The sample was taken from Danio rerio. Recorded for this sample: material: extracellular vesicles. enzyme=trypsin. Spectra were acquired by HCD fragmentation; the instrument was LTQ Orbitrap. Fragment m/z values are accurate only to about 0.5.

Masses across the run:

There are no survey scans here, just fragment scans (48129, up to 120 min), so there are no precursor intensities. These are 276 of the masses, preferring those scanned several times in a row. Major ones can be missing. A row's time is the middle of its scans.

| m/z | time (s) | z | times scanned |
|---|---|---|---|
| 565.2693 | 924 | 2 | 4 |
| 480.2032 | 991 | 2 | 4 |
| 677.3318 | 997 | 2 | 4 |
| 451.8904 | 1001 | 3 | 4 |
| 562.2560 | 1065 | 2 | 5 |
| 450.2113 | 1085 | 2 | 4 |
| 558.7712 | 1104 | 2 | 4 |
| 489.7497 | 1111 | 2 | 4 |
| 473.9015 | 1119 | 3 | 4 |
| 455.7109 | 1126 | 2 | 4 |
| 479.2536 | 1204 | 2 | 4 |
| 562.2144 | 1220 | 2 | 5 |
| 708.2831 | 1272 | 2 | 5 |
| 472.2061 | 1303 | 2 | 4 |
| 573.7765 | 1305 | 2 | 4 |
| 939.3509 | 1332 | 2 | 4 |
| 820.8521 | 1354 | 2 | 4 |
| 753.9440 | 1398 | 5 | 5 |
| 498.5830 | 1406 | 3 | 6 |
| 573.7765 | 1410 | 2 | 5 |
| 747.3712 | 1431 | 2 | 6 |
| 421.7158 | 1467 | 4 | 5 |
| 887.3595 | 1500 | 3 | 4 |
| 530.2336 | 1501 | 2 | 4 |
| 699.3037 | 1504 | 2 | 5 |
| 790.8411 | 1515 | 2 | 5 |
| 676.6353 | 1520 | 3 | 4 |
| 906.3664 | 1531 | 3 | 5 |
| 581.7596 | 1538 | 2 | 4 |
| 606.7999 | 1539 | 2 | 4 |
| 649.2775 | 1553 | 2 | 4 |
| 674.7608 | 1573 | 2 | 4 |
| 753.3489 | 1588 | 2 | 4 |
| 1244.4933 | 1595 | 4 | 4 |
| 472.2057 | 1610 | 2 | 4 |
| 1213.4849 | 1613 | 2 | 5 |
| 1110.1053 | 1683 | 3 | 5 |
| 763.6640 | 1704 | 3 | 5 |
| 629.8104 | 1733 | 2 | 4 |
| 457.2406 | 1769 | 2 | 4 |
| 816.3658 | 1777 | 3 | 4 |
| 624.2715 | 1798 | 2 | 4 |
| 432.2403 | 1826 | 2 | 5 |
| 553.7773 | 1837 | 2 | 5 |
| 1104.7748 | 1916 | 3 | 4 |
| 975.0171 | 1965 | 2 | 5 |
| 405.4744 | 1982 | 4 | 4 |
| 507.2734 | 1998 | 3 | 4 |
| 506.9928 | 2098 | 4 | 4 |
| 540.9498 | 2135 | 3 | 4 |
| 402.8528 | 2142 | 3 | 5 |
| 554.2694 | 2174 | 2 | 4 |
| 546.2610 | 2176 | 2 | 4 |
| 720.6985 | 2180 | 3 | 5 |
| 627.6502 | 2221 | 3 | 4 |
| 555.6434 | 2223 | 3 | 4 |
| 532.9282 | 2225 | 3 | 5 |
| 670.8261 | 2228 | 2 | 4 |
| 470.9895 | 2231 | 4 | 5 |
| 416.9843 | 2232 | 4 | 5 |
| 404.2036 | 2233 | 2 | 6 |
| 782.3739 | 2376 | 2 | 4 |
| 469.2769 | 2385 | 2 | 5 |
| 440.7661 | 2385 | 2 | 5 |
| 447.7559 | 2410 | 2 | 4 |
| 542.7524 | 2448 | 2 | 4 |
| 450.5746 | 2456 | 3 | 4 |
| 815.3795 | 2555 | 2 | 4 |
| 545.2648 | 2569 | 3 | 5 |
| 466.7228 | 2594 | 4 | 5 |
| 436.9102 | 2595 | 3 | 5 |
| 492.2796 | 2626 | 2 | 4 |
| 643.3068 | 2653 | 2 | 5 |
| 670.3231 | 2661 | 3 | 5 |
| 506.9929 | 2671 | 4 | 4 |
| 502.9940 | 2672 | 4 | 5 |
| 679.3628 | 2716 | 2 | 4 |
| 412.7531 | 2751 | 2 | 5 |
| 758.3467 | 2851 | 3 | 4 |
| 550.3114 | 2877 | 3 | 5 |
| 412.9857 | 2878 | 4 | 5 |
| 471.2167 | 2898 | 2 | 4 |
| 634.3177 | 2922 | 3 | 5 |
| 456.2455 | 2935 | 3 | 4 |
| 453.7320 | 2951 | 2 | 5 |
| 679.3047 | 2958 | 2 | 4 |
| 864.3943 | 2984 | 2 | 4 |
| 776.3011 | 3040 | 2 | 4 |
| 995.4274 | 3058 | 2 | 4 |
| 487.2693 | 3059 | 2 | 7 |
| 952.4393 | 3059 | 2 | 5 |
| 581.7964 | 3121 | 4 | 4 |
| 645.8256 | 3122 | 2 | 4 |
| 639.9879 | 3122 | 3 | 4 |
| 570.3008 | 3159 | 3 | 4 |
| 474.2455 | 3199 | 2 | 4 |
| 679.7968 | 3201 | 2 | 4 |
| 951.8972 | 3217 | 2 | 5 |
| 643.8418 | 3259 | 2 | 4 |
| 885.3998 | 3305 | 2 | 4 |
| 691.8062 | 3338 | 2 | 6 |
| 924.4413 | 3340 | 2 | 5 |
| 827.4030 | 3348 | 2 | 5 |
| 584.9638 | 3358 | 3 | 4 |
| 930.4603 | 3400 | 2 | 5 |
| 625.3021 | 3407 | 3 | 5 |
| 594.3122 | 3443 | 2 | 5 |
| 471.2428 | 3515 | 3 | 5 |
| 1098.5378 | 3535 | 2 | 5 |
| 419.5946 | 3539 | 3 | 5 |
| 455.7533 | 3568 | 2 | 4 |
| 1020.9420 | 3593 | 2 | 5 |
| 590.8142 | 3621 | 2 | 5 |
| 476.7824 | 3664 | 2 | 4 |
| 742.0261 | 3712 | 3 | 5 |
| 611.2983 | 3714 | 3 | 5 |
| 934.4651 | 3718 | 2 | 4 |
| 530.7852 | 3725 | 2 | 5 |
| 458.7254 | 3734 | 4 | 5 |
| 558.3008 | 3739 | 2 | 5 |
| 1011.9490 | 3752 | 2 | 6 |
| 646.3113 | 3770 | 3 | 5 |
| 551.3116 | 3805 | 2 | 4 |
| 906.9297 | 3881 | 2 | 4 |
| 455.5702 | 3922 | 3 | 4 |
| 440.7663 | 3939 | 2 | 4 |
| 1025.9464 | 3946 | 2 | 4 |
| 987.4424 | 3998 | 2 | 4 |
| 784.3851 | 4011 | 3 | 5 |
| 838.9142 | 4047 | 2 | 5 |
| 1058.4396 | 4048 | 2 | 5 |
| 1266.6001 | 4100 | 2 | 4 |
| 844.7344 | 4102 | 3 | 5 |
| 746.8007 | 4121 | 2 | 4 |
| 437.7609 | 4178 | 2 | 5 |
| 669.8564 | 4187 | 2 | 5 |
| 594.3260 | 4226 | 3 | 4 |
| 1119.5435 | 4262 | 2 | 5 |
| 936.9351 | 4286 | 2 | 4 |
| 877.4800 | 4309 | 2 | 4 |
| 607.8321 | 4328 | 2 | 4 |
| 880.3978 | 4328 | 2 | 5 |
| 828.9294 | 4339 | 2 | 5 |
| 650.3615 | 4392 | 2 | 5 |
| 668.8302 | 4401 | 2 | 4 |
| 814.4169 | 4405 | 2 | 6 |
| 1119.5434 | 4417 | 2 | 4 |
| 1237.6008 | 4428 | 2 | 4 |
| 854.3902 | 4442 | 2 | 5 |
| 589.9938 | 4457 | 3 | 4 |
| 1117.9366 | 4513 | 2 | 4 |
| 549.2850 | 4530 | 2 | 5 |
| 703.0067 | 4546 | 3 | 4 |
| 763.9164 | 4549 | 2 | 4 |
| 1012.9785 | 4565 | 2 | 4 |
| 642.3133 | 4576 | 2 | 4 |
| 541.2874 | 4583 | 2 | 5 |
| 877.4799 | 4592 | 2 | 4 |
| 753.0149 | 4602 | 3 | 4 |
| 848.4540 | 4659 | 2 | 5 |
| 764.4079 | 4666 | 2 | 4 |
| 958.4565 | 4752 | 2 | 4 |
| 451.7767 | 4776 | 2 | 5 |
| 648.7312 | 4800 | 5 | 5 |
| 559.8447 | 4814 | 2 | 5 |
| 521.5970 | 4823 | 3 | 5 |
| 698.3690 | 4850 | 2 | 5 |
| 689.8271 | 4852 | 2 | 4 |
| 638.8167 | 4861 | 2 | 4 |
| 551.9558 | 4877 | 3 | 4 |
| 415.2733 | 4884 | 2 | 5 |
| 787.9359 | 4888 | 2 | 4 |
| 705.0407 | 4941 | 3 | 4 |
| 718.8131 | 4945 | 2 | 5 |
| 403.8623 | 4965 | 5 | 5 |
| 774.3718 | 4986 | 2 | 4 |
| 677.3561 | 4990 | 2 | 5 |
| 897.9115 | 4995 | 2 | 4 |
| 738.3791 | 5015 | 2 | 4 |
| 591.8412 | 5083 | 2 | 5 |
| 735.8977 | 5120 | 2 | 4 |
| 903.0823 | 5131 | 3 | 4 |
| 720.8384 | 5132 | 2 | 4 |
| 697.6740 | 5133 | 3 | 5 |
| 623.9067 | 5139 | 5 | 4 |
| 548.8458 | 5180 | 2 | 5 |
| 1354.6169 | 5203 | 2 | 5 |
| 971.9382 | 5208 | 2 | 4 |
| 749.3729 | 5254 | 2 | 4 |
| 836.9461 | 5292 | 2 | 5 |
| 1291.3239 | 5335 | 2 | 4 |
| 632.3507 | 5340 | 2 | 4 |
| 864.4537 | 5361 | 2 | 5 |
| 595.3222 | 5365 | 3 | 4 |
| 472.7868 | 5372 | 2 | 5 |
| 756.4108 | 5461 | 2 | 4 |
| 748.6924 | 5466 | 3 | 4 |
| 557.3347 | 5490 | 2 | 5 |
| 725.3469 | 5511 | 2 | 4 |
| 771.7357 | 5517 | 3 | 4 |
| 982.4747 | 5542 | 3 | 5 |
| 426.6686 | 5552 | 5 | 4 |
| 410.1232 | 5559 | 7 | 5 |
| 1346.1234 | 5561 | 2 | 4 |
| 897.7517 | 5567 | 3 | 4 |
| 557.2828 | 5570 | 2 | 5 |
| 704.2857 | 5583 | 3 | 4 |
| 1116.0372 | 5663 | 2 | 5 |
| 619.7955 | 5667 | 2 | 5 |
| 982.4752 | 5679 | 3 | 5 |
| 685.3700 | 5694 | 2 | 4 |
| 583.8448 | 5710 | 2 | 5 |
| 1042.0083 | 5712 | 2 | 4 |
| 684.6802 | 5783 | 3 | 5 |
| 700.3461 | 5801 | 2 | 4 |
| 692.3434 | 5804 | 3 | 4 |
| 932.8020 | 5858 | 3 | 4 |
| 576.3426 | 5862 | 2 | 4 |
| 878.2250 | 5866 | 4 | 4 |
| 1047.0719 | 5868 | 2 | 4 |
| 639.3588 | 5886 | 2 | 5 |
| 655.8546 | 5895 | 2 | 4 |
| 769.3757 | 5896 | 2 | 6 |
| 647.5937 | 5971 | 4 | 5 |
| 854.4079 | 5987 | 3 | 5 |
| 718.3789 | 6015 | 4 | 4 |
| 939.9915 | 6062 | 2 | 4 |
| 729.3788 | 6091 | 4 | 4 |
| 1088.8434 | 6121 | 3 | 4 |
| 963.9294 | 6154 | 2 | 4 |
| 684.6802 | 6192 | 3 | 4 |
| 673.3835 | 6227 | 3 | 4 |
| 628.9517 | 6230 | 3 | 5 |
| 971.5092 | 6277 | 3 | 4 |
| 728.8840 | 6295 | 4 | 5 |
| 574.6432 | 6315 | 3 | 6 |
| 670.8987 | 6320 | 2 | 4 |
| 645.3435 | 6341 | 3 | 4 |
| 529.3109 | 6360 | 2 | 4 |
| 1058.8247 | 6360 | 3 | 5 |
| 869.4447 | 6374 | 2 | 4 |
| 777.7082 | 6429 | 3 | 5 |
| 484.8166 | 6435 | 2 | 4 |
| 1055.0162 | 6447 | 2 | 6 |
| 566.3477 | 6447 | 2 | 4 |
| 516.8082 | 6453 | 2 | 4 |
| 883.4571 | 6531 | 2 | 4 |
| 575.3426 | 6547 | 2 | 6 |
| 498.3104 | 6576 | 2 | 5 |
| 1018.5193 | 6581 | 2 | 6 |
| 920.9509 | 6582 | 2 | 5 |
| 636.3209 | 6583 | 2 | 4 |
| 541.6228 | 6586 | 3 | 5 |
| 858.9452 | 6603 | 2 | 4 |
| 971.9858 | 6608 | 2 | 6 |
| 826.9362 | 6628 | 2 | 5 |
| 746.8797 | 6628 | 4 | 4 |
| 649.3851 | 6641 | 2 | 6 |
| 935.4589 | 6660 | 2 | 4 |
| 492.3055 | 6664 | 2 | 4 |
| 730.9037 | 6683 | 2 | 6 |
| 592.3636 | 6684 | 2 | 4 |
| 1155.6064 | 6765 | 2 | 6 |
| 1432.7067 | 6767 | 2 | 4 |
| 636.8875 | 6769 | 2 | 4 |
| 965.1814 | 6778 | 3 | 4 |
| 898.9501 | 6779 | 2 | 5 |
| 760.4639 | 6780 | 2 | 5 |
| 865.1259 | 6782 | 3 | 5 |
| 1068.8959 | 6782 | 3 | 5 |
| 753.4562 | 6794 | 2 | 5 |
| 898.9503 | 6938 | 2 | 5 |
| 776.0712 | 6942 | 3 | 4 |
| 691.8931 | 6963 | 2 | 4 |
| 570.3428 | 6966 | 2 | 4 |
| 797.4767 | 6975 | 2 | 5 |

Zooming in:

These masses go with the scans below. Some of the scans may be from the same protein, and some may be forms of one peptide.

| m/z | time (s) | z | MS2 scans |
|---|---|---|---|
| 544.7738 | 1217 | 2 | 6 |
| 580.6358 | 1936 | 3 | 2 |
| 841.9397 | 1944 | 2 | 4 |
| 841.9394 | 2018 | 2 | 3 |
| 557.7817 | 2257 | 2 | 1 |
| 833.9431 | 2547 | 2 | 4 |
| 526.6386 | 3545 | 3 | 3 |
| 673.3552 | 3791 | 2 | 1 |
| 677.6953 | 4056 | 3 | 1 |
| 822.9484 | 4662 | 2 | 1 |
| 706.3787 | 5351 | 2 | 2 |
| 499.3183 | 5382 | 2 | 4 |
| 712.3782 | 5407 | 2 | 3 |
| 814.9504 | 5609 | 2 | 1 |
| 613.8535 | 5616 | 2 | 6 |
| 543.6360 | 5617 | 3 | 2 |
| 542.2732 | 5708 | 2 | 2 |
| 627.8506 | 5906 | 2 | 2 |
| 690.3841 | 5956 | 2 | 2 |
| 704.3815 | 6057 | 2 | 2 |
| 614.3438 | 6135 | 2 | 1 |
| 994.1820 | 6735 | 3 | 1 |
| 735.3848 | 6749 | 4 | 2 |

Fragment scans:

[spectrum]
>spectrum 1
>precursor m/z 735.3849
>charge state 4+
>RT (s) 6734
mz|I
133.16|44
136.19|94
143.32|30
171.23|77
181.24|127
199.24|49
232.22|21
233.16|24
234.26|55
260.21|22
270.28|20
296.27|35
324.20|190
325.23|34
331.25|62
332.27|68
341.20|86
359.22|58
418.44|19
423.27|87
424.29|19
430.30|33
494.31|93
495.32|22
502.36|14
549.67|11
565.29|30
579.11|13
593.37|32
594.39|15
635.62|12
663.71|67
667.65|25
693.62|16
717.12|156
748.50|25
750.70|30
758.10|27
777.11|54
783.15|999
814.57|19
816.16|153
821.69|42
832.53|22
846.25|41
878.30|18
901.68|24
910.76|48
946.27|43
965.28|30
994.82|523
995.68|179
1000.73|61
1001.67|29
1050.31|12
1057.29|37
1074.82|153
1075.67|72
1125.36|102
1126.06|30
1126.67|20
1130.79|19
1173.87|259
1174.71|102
Proposed peptide: YC(cam)VAVPTC(cam)PAELLRPIHEIATEAISK (99%)
From: Vitellogenin 1 (vtg1, Q1LWN2)
Labelled peaks: 136.19 imm. Y; 234.26 y2; 296.27 a2; 324.20 b2; 423.27 b3; 424.29 b3 isotope; 494.31 b4; 495.32 b4 isotope; 593.37 b5; 594.39 b5 isotope; 717.12 y19^3+; 783.15 y21^3+; 816.16 b14^2+ or y22^3+; 832.53 y8; 846.25 y15^2+; 910.76 y16^2+; 946.27 y17^2+; 994.82 y18^2+; 1074.82 y19^2+; 1125.36 y20^2+; 1173.87 y21^2+

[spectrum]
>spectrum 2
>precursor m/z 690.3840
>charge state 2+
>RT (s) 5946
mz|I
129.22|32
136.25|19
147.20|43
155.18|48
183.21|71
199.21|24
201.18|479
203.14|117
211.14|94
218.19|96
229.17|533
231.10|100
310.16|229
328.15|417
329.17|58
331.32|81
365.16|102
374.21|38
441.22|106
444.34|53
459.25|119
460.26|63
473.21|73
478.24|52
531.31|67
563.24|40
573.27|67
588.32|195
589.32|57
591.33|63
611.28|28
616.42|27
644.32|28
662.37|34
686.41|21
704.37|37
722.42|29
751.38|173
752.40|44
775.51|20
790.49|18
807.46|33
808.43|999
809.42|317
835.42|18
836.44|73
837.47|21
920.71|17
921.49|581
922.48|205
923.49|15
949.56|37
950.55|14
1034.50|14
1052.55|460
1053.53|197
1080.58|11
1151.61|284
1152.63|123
Proposed peptide: EVVMLGYGSLIAK (99%)
From: Vitellogenin 1 (vtg1, Q1LWN2)
Labelled peaks: 129.22 y1-H2O; 147.20 y1; 201.18 a2; 211.14 b2-H2O; 218.19 y2; 229.17 b2; 310.16 b3-H2O; 328.15 b3; 331.32 y3; 441.22 b4-H2O; 444.34 y4; 459.25 b4; 531.31 y5; 588.32 y6; 589.32 y6 isotope; 611.28 b6-H2O; 751.38 y7; 752.40 y7 isotope; 790.49 y8-H2O; 808.43 y8; 809.42 y8 isotope; 921.49 y9; 922.48 y9 isotope; 1034.50 y10-H2O; 1052.55 y10; 1053.53 y10 isotope; 1151.61 y11; 1152.63 y11 isotope

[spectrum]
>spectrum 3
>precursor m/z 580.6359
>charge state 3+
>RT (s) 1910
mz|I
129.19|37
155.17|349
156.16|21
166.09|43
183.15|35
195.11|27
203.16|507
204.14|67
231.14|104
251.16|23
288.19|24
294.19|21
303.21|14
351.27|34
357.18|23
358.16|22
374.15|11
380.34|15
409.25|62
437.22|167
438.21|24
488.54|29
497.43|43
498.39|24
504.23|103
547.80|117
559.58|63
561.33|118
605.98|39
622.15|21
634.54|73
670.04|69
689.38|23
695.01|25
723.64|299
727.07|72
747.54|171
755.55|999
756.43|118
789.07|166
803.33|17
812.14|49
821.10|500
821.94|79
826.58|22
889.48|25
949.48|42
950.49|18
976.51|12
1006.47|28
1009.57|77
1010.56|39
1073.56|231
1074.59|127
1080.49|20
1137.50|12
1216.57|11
Proposed peptide: VMGNAGHPSSLK(cam)PIM(ox)K (60%); VMGNAGHPSSLKPIM(ox)K(cam) (10%); something else (30%)
From: Vitellogenin 1 (vtg1, Q1LWN2), if the peptide is right
Labelled peaks for the first candidate: 203.16 a2; 231.14 b2; 288.19 b3; 294.19 y2; 504.23 y4; 547.80 y15^3+; 605.98 y10^2+; 634.54 y11^2+; 670.04 y12^2+; 689.38 y5; 723.64 b14^2+; 727.07 y13^2+; 755.55 y14^2+; 821.10 y15^2+; 889.48 y7; 976.51 y8; 1073.56 y9; 1074.59 y9 isotope

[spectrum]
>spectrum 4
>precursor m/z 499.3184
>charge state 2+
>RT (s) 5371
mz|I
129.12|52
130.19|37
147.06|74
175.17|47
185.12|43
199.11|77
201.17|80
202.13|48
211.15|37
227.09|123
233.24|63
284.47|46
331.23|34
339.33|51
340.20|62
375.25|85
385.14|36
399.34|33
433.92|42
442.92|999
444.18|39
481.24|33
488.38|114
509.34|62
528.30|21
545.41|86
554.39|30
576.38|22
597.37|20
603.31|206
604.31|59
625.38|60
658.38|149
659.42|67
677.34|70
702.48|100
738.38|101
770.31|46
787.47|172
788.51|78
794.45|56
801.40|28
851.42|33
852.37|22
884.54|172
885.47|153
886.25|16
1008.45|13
Proposed peptide: IPEITLALK (99%)
From: Vitellogenin 1 (vtg1, Q1LWN2)
Labelled peaks: 129.12 y1-H2O; 147.06 y1; 211.15 b2; 331.23 y3; 340.20 b3; 442.92 y8^2+; 528.30 y5-NH3; 545.41 y5; 554.39 b5; 658.38 y6; 659.42 y6 isotope; 738.38 b7; 787.47 y7; 788.51 y7 isotope; 851.42 b8; 852.37 b8 isotope; 884.54 y8

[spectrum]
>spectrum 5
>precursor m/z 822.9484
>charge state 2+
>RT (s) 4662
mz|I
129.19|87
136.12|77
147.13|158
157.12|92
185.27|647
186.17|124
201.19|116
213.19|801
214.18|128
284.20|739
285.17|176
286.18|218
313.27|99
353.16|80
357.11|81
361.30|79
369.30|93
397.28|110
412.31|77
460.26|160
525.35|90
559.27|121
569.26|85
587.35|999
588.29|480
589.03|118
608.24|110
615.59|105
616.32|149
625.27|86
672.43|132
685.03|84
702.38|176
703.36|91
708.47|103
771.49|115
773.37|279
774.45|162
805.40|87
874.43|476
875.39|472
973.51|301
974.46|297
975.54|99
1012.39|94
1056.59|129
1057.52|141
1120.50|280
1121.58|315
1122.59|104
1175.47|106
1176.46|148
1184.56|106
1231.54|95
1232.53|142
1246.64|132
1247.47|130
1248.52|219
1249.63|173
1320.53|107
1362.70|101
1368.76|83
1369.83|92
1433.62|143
Proposed peptide: VIALQM(ox)VTADPETIK (99%)
From: Vitellogenin 1 (vtg1, Q1LWN2)
Labelled peaks: 129.19 y1-H2O; 147.13 y1; 185.27 a2; 213.19 b2; 284.20 b3; 361.30 y3; 369.30 a4; 397.28 b4; 525.35 b5; 587.35 y5; 588.29 y5 isotope; 672.43 b6; 702.38 y6; 703.36 y6 isotope; 771.49 b7; 773.37 y7; 774.45 y7 isotope; 874.43 y8; 973.51 y9; 1120.50 y10; 1248.52 y11; 1249.63 y11 isotope; 1368.76 b13-NH3

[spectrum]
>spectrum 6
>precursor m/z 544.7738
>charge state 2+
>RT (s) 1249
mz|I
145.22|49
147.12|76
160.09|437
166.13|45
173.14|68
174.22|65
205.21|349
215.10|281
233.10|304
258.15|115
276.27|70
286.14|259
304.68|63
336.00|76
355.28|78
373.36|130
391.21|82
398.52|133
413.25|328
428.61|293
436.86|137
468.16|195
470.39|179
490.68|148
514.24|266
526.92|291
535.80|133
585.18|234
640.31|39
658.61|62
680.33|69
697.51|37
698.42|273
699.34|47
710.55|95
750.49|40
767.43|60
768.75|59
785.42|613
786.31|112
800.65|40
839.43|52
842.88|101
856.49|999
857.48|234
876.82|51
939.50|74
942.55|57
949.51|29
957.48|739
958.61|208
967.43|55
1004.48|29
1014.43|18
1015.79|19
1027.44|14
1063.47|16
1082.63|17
Proposed peptide: MTASLATHEK (99%)
From: Vitellogenin 1 (vtg1, Q1LWN2)
Labelled peaks: 147.12 y1; 205.21 a2; 215.10 b2-H2O; 233.10 b2; 258.15 y2-H2O; 286.14 b3-H2O; 391.21 b4; 413.25 y3; 428.61 y8^2+; 470.39 y9-H2O^2+; 514.24 y4; 535.80 precursor-H2O^2+; 585.18 y5; 680.33 y6-H2O; 698.42 y6; 699.34 y6 isotope; 767.43 y7-H2O; 785.42 y7; 786.31 y7 isotope; 839.43 y8-NH3; 856.49 y8; 857.48 y8 isotope; 939.50 y9-H2O; 942.55 b9; 957.48 y9; 958.61 y9 isotope

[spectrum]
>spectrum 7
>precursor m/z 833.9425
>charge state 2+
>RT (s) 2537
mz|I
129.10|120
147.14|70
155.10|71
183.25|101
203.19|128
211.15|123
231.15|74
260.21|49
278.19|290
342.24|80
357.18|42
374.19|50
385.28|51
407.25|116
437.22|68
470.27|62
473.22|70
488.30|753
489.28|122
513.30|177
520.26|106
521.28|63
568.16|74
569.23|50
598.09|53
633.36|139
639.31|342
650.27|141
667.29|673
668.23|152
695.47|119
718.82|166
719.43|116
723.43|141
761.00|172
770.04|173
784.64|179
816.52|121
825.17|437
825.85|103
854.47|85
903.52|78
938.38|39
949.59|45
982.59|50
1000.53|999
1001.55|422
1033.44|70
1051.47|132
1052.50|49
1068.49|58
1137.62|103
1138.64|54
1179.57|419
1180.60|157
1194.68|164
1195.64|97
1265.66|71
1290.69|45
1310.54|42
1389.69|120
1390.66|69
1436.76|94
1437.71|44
Proposed peptide: VMGNAGHPSSLKPIMK (99%)
From: Vitellogenin 1 (vtg1, Q1LWN2)
Labelled peaks: 129.10 y1-H2O; 147.14 y1; 203.19 a2; 231.15 b2; 278.19 y2; 385.28 b4-NH3; 470.27 y4-H2O; 473.22 b5; 488.30 y4; 489.28 y4 isotope; 513.30 b6-NH3; 598.09 y11^2+; 633.36 y12^2+; 639.31 a7 or b13^2+; 650.27 b7-NH3; 667.29 b7; 668.23 b7 isotope; 695.47 b14^2+; 718.82 y14^2+; 761.00 b15^2+; 784.64 y15^2+; 816.52 y7; 825.17 precursor-H2O^2+; 903.52 y8; 938.38 b10; 982.59 y9-H2O; 1000.53 y9; 1001.55 y9 isotope; 1033.44 b11-H2O; 1051.47 b11; 1052.50 b11 isotope; 1137.62 y10; 1138.64 y10 isotope; 1179.57 b12; 1180.60 b12 isotope; 1194.68 y11; 1195.64 y11 isotope; 1265.66 y12; 1389.69 b14; 1390.66 b14 isotope; 1436.76 y14; 1437.71 y14 isotope

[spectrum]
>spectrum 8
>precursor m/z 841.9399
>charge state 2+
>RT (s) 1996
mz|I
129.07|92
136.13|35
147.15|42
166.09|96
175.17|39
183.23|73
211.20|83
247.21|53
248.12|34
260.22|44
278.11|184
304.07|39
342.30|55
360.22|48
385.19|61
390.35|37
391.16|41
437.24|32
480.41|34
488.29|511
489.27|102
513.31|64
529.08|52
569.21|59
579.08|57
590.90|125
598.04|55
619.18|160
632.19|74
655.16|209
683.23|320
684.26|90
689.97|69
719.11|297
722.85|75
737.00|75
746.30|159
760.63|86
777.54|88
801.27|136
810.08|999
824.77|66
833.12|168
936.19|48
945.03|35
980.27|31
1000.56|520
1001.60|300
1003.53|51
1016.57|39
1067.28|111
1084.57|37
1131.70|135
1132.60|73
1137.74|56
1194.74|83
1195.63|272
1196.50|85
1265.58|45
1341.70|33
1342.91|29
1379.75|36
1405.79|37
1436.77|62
Against scan 7, the neutral mass is about 15.99 Da heavier. Recurring here: scan 7's y2, y4, y9, y10, y11, y12, y14 and y14^2+. Shifted by that mass: scan 7's b2 to 247.21, b7 to 683.23, b11 to 1067.28, b12 to 1195.63, b14 to 1405.79.
Proposed peptide: VM(ox)GNAGHPSSLKPIMK (99%)
From: Vitellogenin 1 (vtg1, Q1LWN2)
Labelled peaks: 129.07 y1-H2O; 147.15 y1; 247.21 b2; 260.22 y2-H2O; 278.11 y2; 304.07 b3; 391.16 y3; 488.29 y4; 529.08 b6-NH3; 655.16 a7; 683.23 b7; 684.26 b7 isotope; 719.11 y14^2+; 833.12 precursor-H2O^2+; 1000.56 y9; 1001.60 y9 isotope; 1067.28 b11; 1137.74 y10; 1194.74 y11; 1195.63 b12; 1196.50 b12 isotope; 1265.58 y12; 1379.75 y13; 1405.79 b14; 1436.77 y14

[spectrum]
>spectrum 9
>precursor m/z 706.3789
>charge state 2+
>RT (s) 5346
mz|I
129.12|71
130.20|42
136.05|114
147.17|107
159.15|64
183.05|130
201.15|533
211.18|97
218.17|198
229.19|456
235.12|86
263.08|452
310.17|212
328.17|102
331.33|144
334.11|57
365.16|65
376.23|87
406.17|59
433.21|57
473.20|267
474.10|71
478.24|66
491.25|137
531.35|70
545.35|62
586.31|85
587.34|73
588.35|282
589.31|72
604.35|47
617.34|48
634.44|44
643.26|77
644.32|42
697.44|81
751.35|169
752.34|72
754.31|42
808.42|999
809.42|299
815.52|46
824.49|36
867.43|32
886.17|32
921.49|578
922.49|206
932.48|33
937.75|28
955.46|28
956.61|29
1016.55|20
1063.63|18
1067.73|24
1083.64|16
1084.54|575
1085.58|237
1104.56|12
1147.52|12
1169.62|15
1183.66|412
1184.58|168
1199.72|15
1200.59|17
Compared with scan 2, the neutral mass is about 31.99 Da heavier. Shared peaks include scan 2's y1, y2, y3, y5, y6, y7, y8 and y9. Shifted by that mass: that scan's b4 to 491.25, y10 to 1084.54, y11 to 1183.66.
Proposed peptide: EVVM(diox)LGYGSLIAK (90%)
From: Vitellogenin 1 (vtg1, Q1LWN2)
Labelled peaks: 129.12 y1-H2O; 136.05 imm. Y; 147.17 y1; 201.15 a2; 211.18 b2-H2O; 218.17 y2; 229.19 b2; 310.17 b3-H2O; 328.17 b3; 331.33 y3; 376.23 y7^2+; 473.20 b4-H2O; 474.10 b4-H2O isotope; 491.25 b4; 531.35 y5; 586.31 b5-H2O; 588.35 y6; 589.31 y6 isotope; 604.35 b5; 643.26 b6-H2O; 697.44 precursor-H2O^2+; 751.35 y7; 752.34 y7 isotope; 808.42 y8; 809.42 y8 isotope; 824.49 b7; 921.49 y9; 922.49 y9 isotope; 1084.54 y10; 1085.58 y10 isotope; 1183.66 y11; 1184.58 y11 isotope

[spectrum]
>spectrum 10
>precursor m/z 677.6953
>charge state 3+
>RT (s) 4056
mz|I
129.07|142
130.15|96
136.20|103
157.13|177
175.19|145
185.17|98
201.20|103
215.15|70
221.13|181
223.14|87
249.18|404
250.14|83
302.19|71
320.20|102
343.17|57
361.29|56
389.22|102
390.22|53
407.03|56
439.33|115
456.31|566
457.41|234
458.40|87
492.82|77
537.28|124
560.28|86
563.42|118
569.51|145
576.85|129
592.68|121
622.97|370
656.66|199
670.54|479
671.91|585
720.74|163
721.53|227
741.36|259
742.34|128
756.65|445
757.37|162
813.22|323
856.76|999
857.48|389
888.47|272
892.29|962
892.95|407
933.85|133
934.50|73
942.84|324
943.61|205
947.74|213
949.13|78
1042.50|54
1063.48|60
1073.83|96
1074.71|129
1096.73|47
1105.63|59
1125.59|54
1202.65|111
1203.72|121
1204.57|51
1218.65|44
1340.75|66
Proposed peptide: M(ox)TASLATHEK(cam)FATIPALR (85%); something else (15%)
From: Vitellogenin 1 (vtg1, Q1LWN2)
Labelled peaks: 157.13 y1-H2O; 175.19 y1; 221.13 a2; 249.18 b2; 302.19 b3-H2O; 320.20 b3; 389.22 b4-H2O; 407.03 b4; 439.33 y4-NH3; 456.31 y4; 457.41 y4 isotope; 537.28 y9^2+; 563.42 b10-H2O^2+ or a6; 569.51 y5; 670.54 y6 or y11^2+; 671.91 precursor-H2O^3+; 741.36 y7; 742.34 y7 isotope; 756.65 y13^2+; 813.22 y14^2+; 856.76 y15^2+; 888.47 y8; 892.29 y16^2+; 942.84 y17^2+; 1073.83 y9; 1125.59 b10-H2O; 1202.65 y10

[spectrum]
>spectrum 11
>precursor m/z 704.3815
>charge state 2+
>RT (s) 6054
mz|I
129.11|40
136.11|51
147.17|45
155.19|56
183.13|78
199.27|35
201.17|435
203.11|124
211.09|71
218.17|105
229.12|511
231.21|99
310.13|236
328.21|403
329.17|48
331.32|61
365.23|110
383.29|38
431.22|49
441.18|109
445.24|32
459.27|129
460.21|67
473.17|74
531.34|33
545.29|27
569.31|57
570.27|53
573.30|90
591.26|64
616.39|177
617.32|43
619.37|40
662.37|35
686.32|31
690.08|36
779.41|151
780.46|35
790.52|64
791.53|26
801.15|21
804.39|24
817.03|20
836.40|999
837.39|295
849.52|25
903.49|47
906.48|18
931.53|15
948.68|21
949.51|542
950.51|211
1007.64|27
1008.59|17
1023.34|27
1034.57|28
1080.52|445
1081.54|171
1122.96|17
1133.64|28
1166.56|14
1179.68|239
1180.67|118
Against scan 2, the neutral mass is about 27.99 Da heavier. Shared peaks include that scan's b2, b3, b4, y1, y2 and y3. Shifted by that mass: scan 2's y6 to 616.39, y7 to 779.41, y8 to 836.40, y9 to 949.51, y10 to 1080.52.
Proposed peptide: EVVMLGYGS(fo)LIAK (80%); something else (20%)
From: Vitellogenin 1 (vtg1, Q1LWN2), if the peptide is right
Labelled peaks: 129.11 y1-H2O; 136.11 imm. Y; 147.17 y1; 201.17 a2; 211.09 b2-H2O; 218.17 y2; 229.12 b2; 310.13 b3-H2O; 328.21 b3; 331.32 y3; 431.22 a4; 441.18 b4-H2O; 459.27 b4; 616.39 y6; 617.32 y6 isotope; 779.41 y7; 780.46 y7 isotope; 836.40 y8; 837.39 y8 isotope; 849.52 b8; 931.53 y9-H2O; 949.51 y9; 950.51 y9 isotope; 1080.52 y10; 1081.54 y10 isotope; 1179.68 y11; 1180.67 y11 isotope

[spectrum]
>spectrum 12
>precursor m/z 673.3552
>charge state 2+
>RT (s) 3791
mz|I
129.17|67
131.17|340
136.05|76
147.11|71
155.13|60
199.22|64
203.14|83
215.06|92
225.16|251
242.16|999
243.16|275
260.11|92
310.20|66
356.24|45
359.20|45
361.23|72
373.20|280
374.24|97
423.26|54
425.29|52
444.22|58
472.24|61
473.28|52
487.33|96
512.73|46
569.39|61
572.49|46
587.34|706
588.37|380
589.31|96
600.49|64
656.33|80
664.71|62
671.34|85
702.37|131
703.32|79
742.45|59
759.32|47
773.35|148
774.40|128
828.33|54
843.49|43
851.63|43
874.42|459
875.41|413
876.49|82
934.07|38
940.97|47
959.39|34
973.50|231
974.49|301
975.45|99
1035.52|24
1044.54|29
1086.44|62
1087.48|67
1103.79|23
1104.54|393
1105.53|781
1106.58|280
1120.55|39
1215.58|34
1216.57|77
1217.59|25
Compared with scan 5, this peptide measures about 299.19 Da lighter. The peaks in common include that scan's y1, y3, y5, y6, y7, y8 and y9. Shifted by that mass: scan 5's b6 to 373.20 (b3 here).
Proposed peptide: LQMVTADPETIK (99%)
From: Vitellogenin 1 (vtg1, Q1LWN2)
Labelled peaks: 129.17 y1-H2O; 147.11 y1; 225.16 b2-NH3; 242.16 b2; 260.11 y2; 356.24 b3-NH3; 361.23 y3; 373.20 b3; 374.24 b3 isotope; 444.22 a4; 487.33 y9^2+; 569.39 y5-H2O; 587.34 y5; 702.37 y6; 703.32 y6 isotope; 742.45 b7-NH3; 759.32 b7; 773.35 y7; 874.42 y8; 973.50 y9; 1087.48 y10-NH3; 1104.54 y10; 1215.58 y11-NH3

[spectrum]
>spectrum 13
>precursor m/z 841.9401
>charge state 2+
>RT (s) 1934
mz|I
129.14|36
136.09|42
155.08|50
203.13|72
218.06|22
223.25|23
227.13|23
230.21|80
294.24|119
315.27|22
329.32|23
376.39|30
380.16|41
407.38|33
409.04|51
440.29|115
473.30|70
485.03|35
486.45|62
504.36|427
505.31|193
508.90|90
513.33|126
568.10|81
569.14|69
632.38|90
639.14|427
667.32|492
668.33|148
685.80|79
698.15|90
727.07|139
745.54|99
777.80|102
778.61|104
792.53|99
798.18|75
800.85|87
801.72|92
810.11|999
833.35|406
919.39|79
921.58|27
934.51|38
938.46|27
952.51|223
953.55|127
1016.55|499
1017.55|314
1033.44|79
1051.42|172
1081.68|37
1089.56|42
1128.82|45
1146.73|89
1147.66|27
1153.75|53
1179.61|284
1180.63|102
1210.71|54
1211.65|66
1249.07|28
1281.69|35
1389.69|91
Relative to scan 7, this peptide measures about 16.00 Da heavier. The peaks in common include that scan's b5, b7, b10, b11, b12 and b14. Shifted by that mass: scan 7's y2 to 294.24, y4 to 504.36, y8 to 919.39, y9 to 1016.55, y10 to 1153.75.
Proposed peptide: VMGNAGHPSSLKPIM(ox)K (99%)
From: Vitellogenin 1 (vtg1, Q1LWN2)
Labelled peaks: 129.14 y1-H2O; 203.13 a2; 294.24 y2; 407.38 y3; 473.30 b5; 504.36 y4; 505.31 y4 isotope; 508.90 y9^2+; 513.33 b6-NH3; 632.38 y5; 639.14 b13^2+; 667.32 b7; 668.33 b7 isotope; 727.07 y14^2+; 745.54 y6; 792.53 y15^2+; 919.39 y8; 921.58 b10-NH3; 938.46 b10; 1016.55 y9; 1017.55 y9 isotope; 1033.44 b11-H2O; 1051.42 b11; 1153.75 y10; 1179.61 b12; 1180.63 b12 isotope; 1210.71 y11; 1281.69 y12; 1389.69 b14

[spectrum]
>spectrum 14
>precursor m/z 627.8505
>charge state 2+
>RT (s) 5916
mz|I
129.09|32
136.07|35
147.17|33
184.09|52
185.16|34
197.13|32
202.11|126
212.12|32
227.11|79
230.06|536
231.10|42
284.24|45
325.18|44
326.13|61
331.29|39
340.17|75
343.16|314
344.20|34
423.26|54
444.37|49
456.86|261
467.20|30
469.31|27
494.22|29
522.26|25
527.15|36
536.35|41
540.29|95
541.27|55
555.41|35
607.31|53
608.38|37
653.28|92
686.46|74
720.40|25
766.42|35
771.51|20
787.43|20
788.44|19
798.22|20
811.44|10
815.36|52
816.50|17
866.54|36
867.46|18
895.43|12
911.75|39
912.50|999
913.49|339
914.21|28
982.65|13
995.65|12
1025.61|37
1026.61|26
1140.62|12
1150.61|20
Relative to scan 4, this peptide measures about 257.06 Da heavier. Shared peaks include scan 4's y1 and y3. Moved by the same mass: scan 4's b5 to 811.44 (b7 here).
Proposed peptide: NDIPEIT(fo)LALK (90%)
From: Vitellogenin 1 (vtg1, Q1LWN2)
Labelled peaks: 129.09 y1-H2O; 147.17 y1; 202.11 a2; 212.12 b2-H2O; 230.06 b2; 325.18 b3-H2O; 326.13 b3-NH3; 331.29 y3; 343.16 b3; 423.26 b4-NH3; 444.37 y4; 456.86 y8^2+; 555.41 y5-H2O; 686.46 y6; 811.44 b7; 912.50 y8; 913.49 y8 isotope; 1025.61 y9; 1026.61 y9 isotope; 1140.62 y10

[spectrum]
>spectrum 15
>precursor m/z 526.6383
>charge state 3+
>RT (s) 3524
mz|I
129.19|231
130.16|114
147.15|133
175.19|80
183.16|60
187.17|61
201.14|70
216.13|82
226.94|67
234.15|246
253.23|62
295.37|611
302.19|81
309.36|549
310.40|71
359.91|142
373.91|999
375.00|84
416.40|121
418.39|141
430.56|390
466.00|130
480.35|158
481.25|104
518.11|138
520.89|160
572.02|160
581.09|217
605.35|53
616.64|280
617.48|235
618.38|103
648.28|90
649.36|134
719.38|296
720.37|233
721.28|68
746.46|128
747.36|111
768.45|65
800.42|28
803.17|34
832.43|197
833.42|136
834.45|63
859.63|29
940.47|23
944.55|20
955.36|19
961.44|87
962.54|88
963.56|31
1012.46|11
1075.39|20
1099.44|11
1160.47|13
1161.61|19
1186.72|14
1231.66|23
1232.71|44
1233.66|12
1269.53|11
Proposed peptide: LRPIHEIATEAISK (99%)
From: Vitellogenin 1 (vtg1, Q1LWN2)
Labelled peaks: 129.19 y1-H2O; 147.15 y1; 216.13 y2-H2O; 234.15 y2; 253.23 b2-NH3; 309.36 b5^2+; 373.91 b6^2+; 418.39 y4; 430.56 b7^2+; 466.00 b8^2+; 480.35 b4; 520.89 precursor-H2O^3+; 572.02 b10-H2O^2+; 581.09 b10^2+; 616.64 b11^2+; 648.28 y6; 719.38 y7; 746.46 b6; 832.43 y8; 833.42 y8 isotope; 859.63 b7; 944.55 y9-NH3; 961.44 y9; 1231.66 b11

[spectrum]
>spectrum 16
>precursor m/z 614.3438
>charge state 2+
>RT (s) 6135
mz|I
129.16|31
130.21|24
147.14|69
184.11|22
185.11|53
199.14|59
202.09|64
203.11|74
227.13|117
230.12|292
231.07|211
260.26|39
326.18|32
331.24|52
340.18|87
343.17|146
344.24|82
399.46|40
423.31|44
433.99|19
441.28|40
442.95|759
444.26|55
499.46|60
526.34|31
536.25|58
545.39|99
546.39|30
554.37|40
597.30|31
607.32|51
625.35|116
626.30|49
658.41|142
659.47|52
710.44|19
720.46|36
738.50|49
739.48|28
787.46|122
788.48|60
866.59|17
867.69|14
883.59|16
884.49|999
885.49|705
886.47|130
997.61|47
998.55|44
Compared with scan 14, the neutral mass is about 27.01 Da lighter. Shared peaks include scan 14's y1, y3 and y4. Moved by the same mass, divided by the ion's charge: scan 14's y8^2+ to 442.95.
Proposed peptide: N(deam)DIPEITLALK (95%)
From: Vitellogenin 1 (vtg1, Q1LWN2)
Labelled peaks: 129.16 y1-H2O; 147.14 y1; 203.11 a2; 231.07 b2; 260.26 y2; 326.18 b3-H2O; 331.24 y3; 423.31 b4-H2O; 441.28 b4; 442.95 y8^2+; 444.26 y4; 499.46 y9^2+; 545.39 y5; 546.39 y5 isotope; 658.41 y6; 659.47 y6 isotope; 787.46 y7; 788.48 y7 isotope; 866.59 y8-H2O; 884.49 y8; 885.49 y8 isotope; 997.61 y9

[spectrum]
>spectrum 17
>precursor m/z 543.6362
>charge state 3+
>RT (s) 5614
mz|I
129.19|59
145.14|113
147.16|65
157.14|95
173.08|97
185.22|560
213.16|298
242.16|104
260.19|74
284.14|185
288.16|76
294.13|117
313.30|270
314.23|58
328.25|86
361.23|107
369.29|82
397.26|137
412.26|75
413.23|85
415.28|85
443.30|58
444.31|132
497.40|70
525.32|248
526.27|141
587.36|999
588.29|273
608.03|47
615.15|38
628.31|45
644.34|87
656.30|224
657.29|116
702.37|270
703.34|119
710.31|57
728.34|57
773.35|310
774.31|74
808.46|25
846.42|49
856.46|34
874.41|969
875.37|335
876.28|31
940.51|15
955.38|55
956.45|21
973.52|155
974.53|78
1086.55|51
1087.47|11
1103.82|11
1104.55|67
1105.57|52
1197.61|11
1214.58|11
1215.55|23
Compared with scan 5, this peptide measures about 16.00 Da lighter. The peaks in common include scan 5's b5, y1, y3, y5, y6, y7, y8 and y9. Moved by the same mass: scan 5's b6 to 656.30, y10 to 1104.55.
Proposed peptide: VIALQMVTADPETIK (99%)
From: Vitellogenin 1 (vtg1, Q1LWN2)
Labelled peaks: 147.16 y1; 185.22 a2; 213.16 b2; 242.16 y2-H2O; 260.19 y2; 284.14 b3; 294.13 y5^2+; 361.23 y3; 369.29 a4 or b7-H2O^2+; 397.26 b4; 497.40 a5; 525.32 b5; 587.36 y5; 588.29 y5 isotope; 656.30 b6; 657.29 b6 isotope; 702.37 y6; 703.34 y6 isotope; 773.35 y7; 774.31 y7 isotope; 856.46 b8; 874.41 y8; 875.37 y8 isotope; 973.52 y9; 974.53 y9 isotope; 1086.55 y10-H2O; 1087.47 y10-H2O isotope; 1104.55 y10; 1105.57 y10 isotope; 1215.55 y11-NH3

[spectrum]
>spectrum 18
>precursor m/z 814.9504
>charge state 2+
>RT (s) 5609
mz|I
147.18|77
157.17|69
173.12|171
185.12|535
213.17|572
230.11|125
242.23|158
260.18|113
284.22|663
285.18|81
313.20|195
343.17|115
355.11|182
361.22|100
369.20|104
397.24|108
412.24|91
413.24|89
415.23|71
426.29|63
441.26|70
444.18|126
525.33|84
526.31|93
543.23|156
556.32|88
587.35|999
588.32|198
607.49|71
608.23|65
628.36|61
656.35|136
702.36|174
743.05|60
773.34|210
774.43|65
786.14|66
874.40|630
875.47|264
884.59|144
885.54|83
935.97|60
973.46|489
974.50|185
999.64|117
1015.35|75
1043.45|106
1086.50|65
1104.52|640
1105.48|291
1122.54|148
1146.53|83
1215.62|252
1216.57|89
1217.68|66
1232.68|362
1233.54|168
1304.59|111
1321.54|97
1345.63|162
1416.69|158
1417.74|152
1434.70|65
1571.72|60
The same neutral mass as scan 17, in a different charge state and at about the same time. Recurring here: scan 17's y2, y3, y5, y6, y7, y8, y9 and y10.
Proposed peptide: VIALQMVTADPETIK (99%)
From: Vitellogenin 1 (vtg1, Q1LWN2)
Labelled peaks: 147.18 y1; 185.12 a2; 213.17 b2; 242.23 y2-H2O; 260.18 y2; 284.22 b3; 343.17 y3-H2O; 361.22 y3; 369.20 a4; 397.24 b4; 525.33 b5; 587.35 y5; 588.32 y5 isotope; 628.36 a6; 656.35 b6; 702.36 y6; 773.34 y7; 774.43 y7 isotope; 874.40 y8; 875.47 y8 isotope; 973.46 y9; 974.50 y9 isotope; 1086.50 y10-H2O; 1104.52 y10; 1105.48 y10 isotope; 1122.54 b11-NH3; 1215.62 y11-NH3; 1216.57 y11-NH3 isotope; 1232.68 y11; 1233.54 y11 isotope; 1345.63 y12; 1416.69 y13; 1417.74 y13 isotope

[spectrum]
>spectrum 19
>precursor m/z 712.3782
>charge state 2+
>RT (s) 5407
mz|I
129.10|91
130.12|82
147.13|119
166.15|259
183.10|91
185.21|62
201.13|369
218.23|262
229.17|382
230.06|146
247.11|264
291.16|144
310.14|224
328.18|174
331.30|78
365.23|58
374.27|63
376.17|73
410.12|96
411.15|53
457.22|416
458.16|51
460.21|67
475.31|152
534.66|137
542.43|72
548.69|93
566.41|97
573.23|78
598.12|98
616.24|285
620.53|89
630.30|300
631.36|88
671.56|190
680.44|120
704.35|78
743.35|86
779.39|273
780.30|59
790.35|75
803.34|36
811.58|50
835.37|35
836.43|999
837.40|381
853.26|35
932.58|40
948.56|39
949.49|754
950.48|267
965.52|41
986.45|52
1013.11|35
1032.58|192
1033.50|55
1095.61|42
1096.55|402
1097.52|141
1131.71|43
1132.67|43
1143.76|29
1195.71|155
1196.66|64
Compared with scan 2, the neutral mass is about 43.99 Da heavier. Recurring here: scan 2's b2, b3, y1, y2 and y3. Shifted by that mass: scan 2's y10 to 1096.55, y11 to 1195.71.
Proposed peptide: EVVM(ox)LGYGS(fo)LIAK (85%); something else (15%)
From: Vitellogenin 1 (vtg1, Q1LWN2)
Labelled peaks: 129.10 y1-H2O; 147.13 y1; 201.13 a2; 218.23 y2; 229.17 b2; 310.14 b3-H2O; 328.18 b3; 331.30 y3; 457.22 b4-H2O; 475.31 b4 or y9^2+; 542.43 y5-NH3; 548.69 y10^2+; 616.24 y6; 779.39 y7; 780.30 y7 isotope; 790.35 b7-H2O; 836.43 y8; 837.40 y8 isotope; 932.58 y9-NH3; 949.49 y9; 950.48 y9 isotope; 1096.55 y10; 1097.52 y10 isotope; 1195.71 y11; 1196.66 y11 isotope

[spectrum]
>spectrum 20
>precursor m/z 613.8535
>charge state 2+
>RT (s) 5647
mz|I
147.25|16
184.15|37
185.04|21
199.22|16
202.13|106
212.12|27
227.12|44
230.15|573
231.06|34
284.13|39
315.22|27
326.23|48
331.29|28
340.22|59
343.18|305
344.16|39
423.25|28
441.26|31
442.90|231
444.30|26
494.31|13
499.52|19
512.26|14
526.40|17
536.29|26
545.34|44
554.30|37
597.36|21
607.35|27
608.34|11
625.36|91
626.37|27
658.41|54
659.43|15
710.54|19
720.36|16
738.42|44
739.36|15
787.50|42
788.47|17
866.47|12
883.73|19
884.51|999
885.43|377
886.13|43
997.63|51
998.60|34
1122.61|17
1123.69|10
Against scan 16, the neutral mass is about 0.98 Da lighter. The peaks in common include scan 16's y3, y4, y5, y6, y7, y8, y8^2+ and y9.
Proposed peptide: NDIPEITLALK (99%)
From: Vitellogenin 1 (vtg1, Q1LWN2)
Labelled peaks: 202.13 a2; 212.12 b2-H2O; 230.15 b2; 315.22 a3; 326.23 b3-NH3; 331.29 y3; 343.18 b3; 423.25 b4-NH3; 442.90 y8^2+; 444.30 y4; 545.34 y5; 658.41 y6; 659.43 y6 isotope; 787.50 y7; 788.47 y7 isotope; 884.51 y8; 885.43 y8 isotope; 997.63 y9; 998.60 y9 isotope

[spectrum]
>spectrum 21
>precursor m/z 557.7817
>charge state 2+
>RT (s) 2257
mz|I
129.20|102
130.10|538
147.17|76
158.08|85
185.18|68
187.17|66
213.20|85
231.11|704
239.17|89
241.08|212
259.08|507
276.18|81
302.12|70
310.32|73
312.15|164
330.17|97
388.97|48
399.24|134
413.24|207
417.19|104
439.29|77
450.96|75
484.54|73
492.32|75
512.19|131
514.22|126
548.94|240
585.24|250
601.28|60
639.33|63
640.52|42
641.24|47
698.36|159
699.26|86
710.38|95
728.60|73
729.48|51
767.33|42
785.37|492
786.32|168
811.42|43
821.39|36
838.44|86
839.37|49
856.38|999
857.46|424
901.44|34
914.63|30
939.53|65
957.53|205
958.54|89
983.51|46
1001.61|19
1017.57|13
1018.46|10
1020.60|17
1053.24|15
Against scan 6, this peptide measures about 26.02 Da heavier. The peaks in common include scan 6's y1, y3, y4, y5, y6, y7, y8 and y9. Moved by the same mass: scan 6's b2 to 259.08, b4 to 417.19.
Proposed peptide: (+26)-MTASLATHEK (80%); something else (20%)
From: Vitellogenin 1 (vtg1, Q1LWN2), if the peptide is right
Labelled peaks: 130.10 a1; 147.17 y1; 158.08 b1; 231.11 a2; 241.08 b2-H2O; 259.08 b2; 276.18 y2; 302.12 a3; 312.15 b3-H2O; 330.17 b3; 399.24 b4-H2O; 413.24 y3; 417.19 b4; 512.19 b5-H2O; 514.22 y4; 548.94 precursor-H2O^2+; 585.24 y5; 601.28 b6; 698.36 y6; 699.26 y6 isotope; 767.33 y7-H2O; 785.37 y7; 786.32 y7 isotope; 811.42 a8; 821.39 b8-H2O; 838.44 y8-H2O; 856.38 y8; 857.46 y8 isotope; 939.53 y9-H2O; 957.53 y9; 958.54 y9 isotope

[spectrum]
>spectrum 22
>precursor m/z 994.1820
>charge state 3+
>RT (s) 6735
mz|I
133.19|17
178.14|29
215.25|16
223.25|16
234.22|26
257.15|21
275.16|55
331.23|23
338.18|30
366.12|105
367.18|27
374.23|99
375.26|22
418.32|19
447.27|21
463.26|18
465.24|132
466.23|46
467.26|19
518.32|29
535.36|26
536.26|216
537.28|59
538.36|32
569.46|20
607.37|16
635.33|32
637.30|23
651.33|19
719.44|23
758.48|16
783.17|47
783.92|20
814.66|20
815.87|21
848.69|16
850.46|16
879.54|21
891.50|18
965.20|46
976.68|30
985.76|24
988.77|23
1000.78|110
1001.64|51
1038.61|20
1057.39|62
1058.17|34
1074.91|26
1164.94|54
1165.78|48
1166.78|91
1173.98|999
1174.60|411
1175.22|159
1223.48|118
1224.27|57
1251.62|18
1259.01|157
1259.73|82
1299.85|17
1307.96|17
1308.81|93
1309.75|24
Proposed peptide: (ac)-YC(cam)VAVPTC(cam)PAELLRPIHEIATEAISK (40%); something else (60%)
From: Vitellogenin 1 (vtg1, Q1LWN2), if the peptide is right
Labelled peaks: 178.14 a1; 234.22 y2; 338.18 a2; 366.12 b2; 367.18 b2 isotope; 418.32 y4; 447.27 b3-H2O; 465.24 b3; 466.23 b3 isotope; 518.32 b4-H2O; 536.26 b4; 537.28 b4 isotope; 635.33 b5; 719.44 y7; 985.76 y18-H2O^2+; 1173.98 y21^2+; 1223.48 y22^2+; 1259.01 y23^2+; 1308.81 y12 or b23-H2O^2+

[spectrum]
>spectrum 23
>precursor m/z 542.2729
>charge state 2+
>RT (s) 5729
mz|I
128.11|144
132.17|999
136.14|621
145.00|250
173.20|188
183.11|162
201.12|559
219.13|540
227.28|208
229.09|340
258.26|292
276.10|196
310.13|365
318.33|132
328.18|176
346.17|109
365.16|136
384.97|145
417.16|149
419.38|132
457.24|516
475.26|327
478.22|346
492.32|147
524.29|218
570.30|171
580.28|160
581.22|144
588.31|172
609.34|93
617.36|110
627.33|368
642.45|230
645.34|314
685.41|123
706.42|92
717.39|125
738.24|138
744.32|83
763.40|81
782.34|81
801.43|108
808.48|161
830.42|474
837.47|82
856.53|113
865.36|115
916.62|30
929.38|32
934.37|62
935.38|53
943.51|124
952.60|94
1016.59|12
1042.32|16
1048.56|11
Compared with scan 19, the neutral mass is about 340.21 Da lighter. Recurring here: scan 19's b2 and b3. Shifted by that mass: that scan's y6 to 276.10 (y3 here), y9 to 609.34 (y6 here).
Proposed peptide: EVVM(ox)LGYGSL (99%)
From: Vitellogenin 1 (vtg1, Q1LWN2)
Labelled peaks: 132.17 y1; 136.14 imm. Y; 201.12 a2; 219.13 y2; 229.09 b2; 276.10 y3; 310.13 b3-H2O; 328.18 b3; 457.24 b4-H2O; 475.26 b4; 570.30 b5-H2O; 588.31 b5; 609.34 y6; 617.36 a6; 627.33 b6-H2O; 645.34 b6; 808.48 b7; 865.36 b8; 934.37 b9-H2O

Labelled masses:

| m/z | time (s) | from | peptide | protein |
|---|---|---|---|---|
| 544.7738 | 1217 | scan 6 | MTASLATHEK | vtg1 |
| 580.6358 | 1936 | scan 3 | VMGNAGHPSSLK(cam)PIM(ox)K (uncertain) | vtg1, if the peptide is right |
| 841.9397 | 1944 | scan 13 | VMGNAGHPSSLKPIM(ox)K | vtg1 |
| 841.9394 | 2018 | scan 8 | VM(ox)GNAGHPSSLKPIMK | vtg1 |
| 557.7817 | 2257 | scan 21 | (+26)-MTASLATHEK (uncertain) | vtg1, if the peptide is right |
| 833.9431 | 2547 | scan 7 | VMGNAGHPSSLKPIMK | vtg1 |
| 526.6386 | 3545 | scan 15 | LRPIHEIATEAISK | vtg1 |
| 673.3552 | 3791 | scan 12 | LQMVTADPETIK | vtg1 |
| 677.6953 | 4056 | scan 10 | M(ox)TASLATHEK(cam)FATIPALR | vtg1 |
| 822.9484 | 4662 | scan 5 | VIALQM(ox)VTADPETIK | vtg1 |
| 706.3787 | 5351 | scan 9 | EVVM(diox)LGYGSLIAK | vtg1 |
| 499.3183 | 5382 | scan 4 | IPEITLALK | vtg1 |
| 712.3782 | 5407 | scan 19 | EVVM(ox)LGYGS(fo)LIAK | vtg1 |
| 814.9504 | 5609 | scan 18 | VIALQMVTADPETIK | vtg1 |
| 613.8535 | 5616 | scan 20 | NDIPEITLALK | vtg1 |
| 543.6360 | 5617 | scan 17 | VIALQMVTADPETIK | vtg1 |
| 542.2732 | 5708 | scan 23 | EVVM(ox)LGYGSL | vtg1 |
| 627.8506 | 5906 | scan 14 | NDIPEIT(fo)LALK | vtg1 |
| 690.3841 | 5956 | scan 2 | EVVMLGYGSLIAK | vtg1 |
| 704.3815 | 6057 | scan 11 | EVVMLGYGS(fo)LIAK (uncertain) | vtg1, if the peptide is right |
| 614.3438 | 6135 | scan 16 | N(deam)DIPEITLALK | vtg1 |
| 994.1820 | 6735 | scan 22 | (ac)-YC(cam)VAVPTC(cam)PAELLRPIHEIATEAISK (only a guess) | vtg1, if the peptide is right |
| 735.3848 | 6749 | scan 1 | YC(cam)VAVPTC(cam)PAELLRPIHEIATEAISK | vtg1 |

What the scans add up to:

- Scans 1, 2, 4, 5, 6, 7, 8, 9, 10, 12, 13, 14, 15, 16, 17, 18, 19, 20 and 23: 11 peptides of Vitellogenin 1 (vtg1, Q1LWN2). These scans cover residues 400-498 of its 1362 residues. Scans 3, 11, 21 and 22 may belong here too.